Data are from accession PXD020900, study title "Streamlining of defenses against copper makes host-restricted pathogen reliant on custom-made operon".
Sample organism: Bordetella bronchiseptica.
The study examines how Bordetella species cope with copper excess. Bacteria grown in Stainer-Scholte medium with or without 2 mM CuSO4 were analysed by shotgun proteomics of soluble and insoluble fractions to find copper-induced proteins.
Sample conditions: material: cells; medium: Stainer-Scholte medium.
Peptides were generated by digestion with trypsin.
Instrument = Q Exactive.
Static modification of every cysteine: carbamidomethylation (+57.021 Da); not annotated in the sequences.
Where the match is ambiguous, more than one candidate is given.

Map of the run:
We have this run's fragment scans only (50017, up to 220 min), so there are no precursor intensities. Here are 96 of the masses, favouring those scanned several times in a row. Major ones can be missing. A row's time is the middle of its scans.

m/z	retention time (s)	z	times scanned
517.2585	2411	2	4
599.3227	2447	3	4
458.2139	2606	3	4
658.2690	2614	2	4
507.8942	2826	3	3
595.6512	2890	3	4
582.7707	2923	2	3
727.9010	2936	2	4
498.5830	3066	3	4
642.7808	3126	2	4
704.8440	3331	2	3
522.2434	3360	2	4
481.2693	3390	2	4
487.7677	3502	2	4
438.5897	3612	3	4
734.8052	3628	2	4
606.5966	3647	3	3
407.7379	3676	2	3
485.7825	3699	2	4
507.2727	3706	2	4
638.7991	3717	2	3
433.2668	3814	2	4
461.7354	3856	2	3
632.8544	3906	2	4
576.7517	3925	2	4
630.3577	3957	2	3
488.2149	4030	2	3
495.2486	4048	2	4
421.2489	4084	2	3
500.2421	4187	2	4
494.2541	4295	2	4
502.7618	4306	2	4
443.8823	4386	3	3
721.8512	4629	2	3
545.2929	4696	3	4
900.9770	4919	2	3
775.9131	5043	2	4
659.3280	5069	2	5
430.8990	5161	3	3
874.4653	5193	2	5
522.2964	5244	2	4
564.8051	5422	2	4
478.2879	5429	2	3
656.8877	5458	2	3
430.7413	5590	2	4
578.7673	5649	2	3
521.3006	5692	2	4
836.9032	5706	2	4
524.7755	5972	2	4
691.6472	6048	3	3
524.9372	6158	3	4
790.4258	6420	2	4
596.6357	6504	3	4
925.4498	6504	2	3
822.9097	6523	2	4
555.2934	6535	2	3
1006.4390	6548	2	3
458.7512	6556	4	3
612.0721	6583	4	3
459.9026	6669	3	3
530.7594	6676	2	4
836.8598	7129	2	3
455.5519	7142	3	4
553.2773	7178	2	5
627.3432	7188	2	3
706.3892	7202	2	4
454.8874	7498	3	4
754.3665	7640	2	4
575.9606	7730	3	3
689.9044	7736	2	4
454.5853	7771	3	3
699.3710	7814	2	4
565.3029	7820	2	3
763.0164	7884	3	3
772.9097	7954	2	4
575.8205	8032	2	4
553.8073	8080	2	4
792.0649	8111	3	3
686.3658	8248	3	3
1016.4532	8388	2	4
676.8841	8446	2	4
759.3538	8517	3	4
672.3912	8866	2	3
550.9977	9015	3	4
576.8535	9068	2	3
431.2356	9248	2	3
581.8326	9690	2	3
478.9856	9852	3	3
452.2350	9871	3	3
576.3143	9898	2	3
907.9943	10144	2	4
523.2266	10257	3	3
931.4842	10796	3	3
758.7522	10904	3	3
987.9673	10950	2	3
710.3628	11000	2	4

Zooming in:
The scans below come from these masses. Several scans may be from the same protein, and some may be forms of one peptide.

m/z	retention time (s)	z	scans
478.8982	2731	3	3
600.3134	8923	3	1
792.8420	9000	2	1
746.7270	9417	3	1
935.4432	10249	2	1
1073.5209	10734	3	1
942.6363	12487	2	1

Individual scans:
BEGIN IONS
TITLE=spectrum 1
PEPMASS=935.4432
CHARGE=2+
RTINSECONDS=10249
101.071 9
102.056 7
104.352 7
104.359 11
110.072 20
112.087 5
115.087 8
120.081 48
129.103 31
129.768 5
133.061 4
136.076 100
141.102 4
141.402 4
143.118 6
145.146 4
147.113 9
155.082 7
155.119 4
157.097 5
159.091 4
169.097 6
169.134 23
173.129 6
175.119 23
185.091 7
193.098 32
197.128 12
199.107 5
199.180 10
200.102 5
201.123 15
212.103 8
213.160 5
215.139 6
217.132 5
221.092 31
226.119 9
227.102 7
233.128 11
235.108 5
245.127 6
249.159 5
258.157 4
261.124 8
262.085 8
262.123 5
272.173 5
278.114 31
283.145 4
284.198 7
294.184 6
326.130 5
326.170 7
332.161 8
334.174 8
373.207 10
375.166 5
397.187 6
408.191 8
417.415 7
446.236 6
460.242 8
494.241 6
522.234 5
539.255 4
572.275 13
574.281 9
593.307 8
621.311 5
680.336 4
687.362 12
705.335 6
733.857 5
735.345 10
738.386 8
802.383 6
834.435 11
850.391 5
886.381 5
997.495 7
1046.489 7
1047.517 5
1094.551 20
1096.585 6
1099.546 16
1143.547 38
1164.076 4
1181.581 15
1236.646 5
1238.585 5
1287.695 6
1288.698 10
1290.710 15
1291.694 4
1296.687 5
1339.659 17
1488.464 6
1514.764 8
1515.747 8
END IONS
Peak labels: no ion series assigned
Peptide: no peptide assigned

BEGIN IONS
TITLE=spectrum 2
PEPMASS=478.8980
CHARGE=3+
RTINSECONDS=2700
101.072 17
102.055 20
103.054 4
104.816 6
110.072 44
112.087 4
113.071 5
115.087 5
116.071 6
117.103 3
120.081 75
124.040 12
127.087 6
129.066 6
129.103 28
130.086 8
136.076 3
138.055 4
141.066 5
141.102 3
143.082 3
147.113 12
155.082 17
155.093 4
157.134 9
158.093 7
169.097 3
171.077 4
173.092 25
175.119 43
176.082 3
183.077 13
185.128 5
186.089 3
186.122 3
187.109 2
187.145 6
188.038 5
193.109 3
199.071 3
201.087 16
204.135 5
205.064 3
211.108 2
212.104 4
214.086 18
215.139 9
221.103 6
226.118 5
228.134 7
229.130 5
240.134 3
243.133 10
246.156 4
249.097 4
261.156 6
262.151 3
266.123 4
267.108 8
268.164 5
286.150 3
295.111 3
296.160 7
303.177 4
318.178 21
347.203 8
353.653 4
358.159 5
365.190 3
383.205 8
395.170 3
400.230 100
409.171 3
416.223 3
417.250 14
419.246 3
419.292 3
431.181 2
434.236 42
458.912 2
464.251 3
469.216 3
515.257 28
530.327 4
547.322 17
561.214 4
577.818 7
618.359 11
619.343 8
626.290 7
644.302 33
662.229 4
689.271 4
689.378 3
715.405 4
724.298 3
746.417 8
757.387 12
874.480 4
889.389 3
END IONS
Peak labels: 175.119 is y_1 +R | 246.156 is y_2 +A | 347.203 is y_3 +T | 434.236 is y_4 +S | 547.322 is y_5 +I | 618.359 is y_6 +A | 746.417 is y_7 +Q | 874.480 is y_8 +Q | 644.302 is y_11++ +M[Oxidation]EH | 295.111 is b_2 +FM[Oxidation] | 561.214 is b_4 +EH | 689.271 is b_5 +Q | 409.171 is b_6++ +Q | 158.093 is y_1-NH3 | 229.130 is y_2-NH3 | 416.223 is y_4-H2O | 395.170 is internal EHQ | 101.072 is Imm-Q | 102.055 is Imm-E | 110.072 is Imm-H | 112.087 is Imm-R-NH3 | 120.081 is Imm-F
Peptide: FM[Oxidation]EHQQAISTAR
Chance of being right: 0.99
Protein: Ribosomal protein uS12 methylthiotransferase RimO (rimO, Q7WQS2)

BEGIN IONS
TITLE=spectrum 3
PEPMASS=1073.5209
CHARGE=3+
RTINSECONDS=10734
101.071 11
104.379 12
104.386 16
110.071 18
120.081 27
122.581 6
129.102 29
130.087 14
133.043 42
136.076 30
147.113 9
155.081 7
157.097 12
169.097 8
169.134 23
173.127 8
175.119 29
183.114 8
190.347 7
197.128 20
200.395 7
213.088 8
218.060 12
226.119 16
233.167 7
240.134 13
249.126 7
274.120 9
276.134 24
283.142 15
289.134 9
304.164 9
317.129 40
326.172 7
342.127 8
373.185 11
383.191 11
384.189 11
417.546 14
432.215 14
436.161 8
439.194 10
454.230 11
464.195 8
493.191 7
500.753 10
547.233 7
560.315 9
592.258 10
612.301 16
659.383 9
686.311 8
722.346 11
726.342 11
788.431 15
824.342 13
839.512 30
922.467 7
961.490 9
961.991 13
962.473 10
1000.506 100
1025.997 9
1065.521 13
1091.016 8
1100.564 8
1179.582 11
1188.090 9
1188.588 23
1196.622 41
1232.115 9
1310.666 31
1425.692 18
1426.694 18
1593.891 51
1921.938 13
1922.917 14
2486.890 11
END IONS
Peak labels: 175.119 is y_1 +R | 304.164 is y_2 +E | 432.215 is y_3 +Q | 560.315 is y_4 +K | 659.383 is y_5 +V | 788.431 is y_6 +E | 1000.506 is y_8 +PD | 500.753 is y_8++ | 1196.622 is y_10 +PV | 1310.666 is y_11 +N | 1425.692 is y_12 +D | 1922.917 is y_17 | 961.991 is y_17++ | 1025.997 is y_19++ +GA | 1188.588 is y_22++ +PVE | 1232.115 is y_23++ +S | 157.097 is b_2 +VG | 317.129 is b_3 +C | 464.195 is b_4 +F | 592.258 is b_5 +Q | 1179.582 is y_10-NH3 | 824.342 is b_7-H2O | 129.102 is a_2 | 289.134 is a_3 | 169.097 is internal AP | 169.134 is internal PV-CO | 197.128 is internal PV | 213.088 is internal PD | 218.060 is internal GC | 226.119 is internal GAP | 240.134 is internal APA | 276.134 is internal FQ | 326.172 is internal PVE | 342.127 is internal PDE | 383.191 is internal PVEG | 439.194 is internal FQY | 454.230 is internal PVEGA | 101.071 is Imm-Q | 120.081 is Imm-F | 133.043 is Imm-C(cam) | 136.076 is Imm-Y | 1426.694 is y_12 M+1
Peptide: VGCFQYSPVEGAPAN[Deamidated]TLDNPVPDEVKQER picked at isotope +1
Chance of being right: 0.70
Also possible: VGCFQYSPVEGAPANTLDNPVPDEVKQER picked at isotope +2 (prob. 0.20)
Protein: Ribosomal protein uS12 methylthiotransferase RimO (rimO, Q7WQS2)

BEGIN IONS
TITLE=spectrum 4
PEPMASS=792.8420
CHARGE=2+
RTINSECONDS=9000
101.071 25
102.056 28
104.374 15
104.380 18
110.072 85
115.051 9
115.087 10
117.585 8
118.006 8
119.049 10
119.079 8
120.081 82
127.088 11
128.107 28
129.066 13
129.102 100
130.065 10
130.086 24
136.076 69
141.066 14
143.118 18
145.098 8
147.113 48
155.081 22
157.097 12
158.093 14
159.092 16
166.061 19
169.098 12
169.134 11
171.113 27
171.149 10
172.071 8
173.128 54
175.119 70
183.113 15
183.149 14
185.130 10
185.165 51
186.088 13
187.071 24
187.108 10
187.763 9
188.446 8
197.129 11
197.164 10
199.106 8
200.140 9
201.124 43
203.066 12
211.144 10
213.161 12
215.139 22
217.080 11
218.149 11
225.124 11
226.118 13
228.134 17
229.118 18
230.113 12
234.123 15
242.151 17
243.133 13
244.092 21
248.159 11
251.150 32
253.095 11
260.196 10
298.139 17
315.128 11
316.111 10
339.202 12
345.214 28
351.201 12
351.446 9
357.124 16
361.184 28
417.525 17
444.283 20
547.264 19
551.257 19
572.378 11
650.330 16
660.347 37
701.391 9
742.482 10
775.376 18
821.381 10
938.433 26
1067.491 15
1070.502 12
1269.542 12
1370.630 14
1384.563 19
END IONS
Peak labels: 175.119 is y_1 +R | 361.184 is y_3 +GE | 547.264 is y_4 +W | 660.347 is y_5 +L | 775.376 is y_6 +D | 938.433 is y_7 +Y | 1067.491 is y_8 +E | 1269.542 is y_10 +SD | 1384.563 is y_11 +D | 201.124 is b_2 +VT | 158.093 is y_1-NH3 | 183.113 is b_2-H2O | 298.139 is b_3-H2O | 173.128 is a_2 | 102.056 is Imm-E | 136.076 is Imm-Y | 159.092 is Imm-W
Peptide: VTDSDEYDLWGER
Chance of being right: 0.99
Protein: Ribosomal protein uS12 methylthiotransferase RimO (rimO, Q7WQS2)

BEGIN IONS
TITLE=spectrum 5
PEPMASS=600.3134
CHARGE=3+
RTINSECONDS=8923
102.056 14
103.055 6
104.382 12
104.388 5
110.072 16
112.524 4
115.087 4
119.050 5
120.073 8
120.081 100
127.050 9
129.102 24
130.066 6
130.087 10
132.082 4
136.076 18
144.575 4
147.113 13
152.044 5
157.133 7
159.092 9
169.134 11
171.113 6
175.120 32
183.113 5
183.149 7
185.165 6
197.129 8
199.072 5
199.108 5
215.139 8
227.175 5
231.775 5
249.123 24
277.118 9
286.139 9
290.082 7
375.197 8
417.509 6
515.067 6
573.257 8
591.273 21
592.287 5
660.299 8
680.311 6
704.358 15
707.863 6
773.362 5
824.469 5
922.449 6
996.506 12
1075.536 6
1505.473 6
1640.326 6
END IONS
Peak labels: 175.120 is y_1 +R | 375.197 is y_3 +AE | 591.273 is y_5 +SE | 704.358 is y_6 +L | 707.863 is y_13++ | 286.139 is b_3 +GDL | 824.469 is b_8 | 996.506 is b_10 +GD | 573.257 is y_5-H2O | 102.056 is Imm-E
Peptide: GDLVSRPVGDVLSEAER
Chance of being right: 0.99
Protein: Ribosomal protein uS12 methylthiotransferase RimO (rimO, Q7WQS2)

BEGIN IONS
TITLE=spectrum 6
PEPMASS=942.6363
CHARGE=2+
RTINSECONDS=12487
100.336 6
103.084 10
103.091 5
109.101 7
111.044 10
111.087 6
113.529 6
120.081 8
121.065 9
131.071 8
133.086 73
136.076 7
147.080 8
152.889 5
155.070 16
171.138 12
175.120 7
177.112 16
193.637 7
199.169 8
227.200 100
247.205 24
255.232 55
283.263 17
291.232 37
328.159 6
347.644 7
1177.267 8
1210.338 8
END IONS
Peak labels: no ion series assigned
Peptide: no confident match

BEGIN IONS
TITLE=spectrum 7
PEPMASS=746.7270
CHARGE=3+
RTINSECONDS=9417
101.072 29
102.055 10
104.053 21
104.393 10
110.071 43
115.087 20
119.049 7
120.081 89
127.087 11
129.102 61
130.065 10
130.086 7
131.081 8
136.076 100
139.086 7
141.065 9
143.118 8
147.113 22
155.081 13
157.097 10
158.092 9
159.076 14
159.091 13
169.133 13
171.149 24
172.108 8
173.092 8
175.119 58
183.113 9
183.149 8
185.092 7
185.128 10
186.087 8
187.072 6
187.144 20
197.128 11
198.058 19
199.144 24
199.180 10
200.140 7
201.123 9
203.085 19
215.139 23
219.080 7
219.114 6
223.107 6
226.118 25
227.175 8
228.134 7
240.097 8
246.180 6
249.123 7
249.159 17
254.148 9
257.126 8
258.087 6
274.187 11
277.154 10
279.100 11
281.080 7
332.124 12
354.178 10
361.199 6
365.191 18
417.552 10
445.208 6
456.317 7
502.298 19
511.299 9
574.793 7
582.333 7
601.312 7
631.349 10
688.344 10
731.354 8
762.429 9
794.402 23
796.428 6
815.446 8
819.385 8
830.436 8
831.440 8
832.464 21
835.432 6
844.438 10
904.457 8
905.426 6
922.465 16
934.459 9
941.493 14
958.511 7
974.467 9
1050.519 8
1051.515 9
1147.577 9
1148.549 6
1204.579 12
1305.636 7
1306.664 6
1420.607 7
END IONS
Peak labels: 175.119 is y_1 +R | 274.187 is y_2 +V | 502.298 is y_4 +EV | 631.349 is y_5 +E | 794.402 is y_6 +Y | 922.465 is y_7 +Q | 1050.519 is y_8 +Q | 1147.577 is y_9 +P | 1204.579 is y_10 +G | 1305.636 is y_11 +T | 844.438 is y_15++ | 228.134 is b_2 +QV | 365.191 is b_3 +H | 832.464 is b_8 | 158.092 is y_1-NH3 | 904.457 is y_7-H2O | 905.426 is y_7-NH3 | 815.446 is b_8-NH3 | 101.072 is a_1 | 200.140 is a_2 | 354.178 is internal PQQ | 102.055 is Imm-E | 110.071 is Imm-H | 136.076 is Imm-Y | 1051.515 is y_8 M+1
Peptide: QVHPSVLAVTGPQQYEEVVR picked at isotope +2
Chance of being right: 0.99
Protein: Ribosomal protein uS12 methylthiotransferase RimO (rimO, Q7WQS2)

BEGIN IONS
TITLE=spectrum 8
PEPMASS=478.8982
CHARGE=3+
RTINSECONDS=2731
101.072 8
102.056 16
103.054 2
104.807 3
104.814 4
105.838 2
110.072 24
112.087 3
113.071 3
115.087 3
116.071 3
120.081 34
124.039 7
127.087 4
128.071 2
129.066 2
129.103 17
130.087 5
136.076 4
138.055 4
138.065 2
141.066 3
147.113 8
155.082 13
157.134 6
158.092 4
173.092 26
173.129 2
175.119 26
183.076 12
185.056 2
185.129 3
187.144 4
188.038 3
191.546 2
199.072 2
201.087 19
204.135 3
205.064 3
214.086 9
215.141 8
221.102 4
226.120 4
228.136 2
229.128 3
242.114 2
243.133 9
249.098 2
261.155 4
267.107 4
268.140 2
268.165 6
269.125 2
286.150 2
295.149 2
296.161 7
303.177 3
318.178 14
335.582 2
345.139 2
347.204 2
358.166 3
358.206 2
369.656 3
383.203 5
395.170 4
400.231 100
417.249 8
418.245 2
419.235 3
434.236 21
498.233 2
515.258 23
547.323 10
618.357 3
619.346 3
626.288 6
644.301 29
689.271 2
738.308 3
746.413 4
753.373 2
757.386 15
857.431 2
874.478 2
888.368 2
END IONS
Same precursor as scan 2. Shared peaks include that scan's y_1, y_3, y_4, y_5, y_6, y_7, y_8 and y_11++.
Peak labels: 175.119 is y_1 +R | 347.204 is y_3 +TA | 434.236 is y_4 +S | 547.323 is y_5 +I | 618.357 is y_6 +A | 746.413 is y_7 +Q | 874.478 is y_8 +Q | 644.301 is y_11++ +M[Oxidation]EH | 689.271 is b_5 | 345.139 is b_5++ | 888.368 is b_7 +QA | 158.092 is y_1-NH3 | 229.128 is y_2-NH3 | 395.170 is internal EHQ | 101.072 is Imm-Q | 102.056 is Imm-E | 110.072 is Imm-H | 112.087 is Imm-R-NH3 | 120.081 is Imm-F
Peptide: FM[Oxidation]EHQQAISTAR
Chance of being right: 0.99
Protein: Ribosomal protein uS12 methylthiotransferase RimO (rimO, Q7WQS2)

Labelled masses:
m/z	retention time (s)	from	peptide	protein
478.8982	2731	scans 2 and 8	FM[Oxidation]EHQQAISTAR	rimO
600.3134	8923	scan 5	GDLVSRPVGDVLSEAER	rimO
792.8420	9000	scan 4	VTDSDEYDLWGER	rimO
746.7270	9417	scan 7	QVHPSVLAVTGPQQYEEVVR picked at isotope +2	rimO
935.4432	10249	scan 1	no label	-
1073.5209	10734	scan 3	VGCFQYSPVEGAPAN[Deamidated]TLDNPVPDEVKQER picked at isotope +1 (uncertain)	rimO
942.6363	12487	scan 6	no label	-

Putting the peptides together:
- Scans 2, 3, 4, 5, 7 and 8: 5 peptides of Ribosomal protein uS12 methylthiotransferase RimO (rimO, Q7WQS2). These scans cover residues 88-107, 161-177, 328-356, 360-371 and 425-437 of its 439 residues.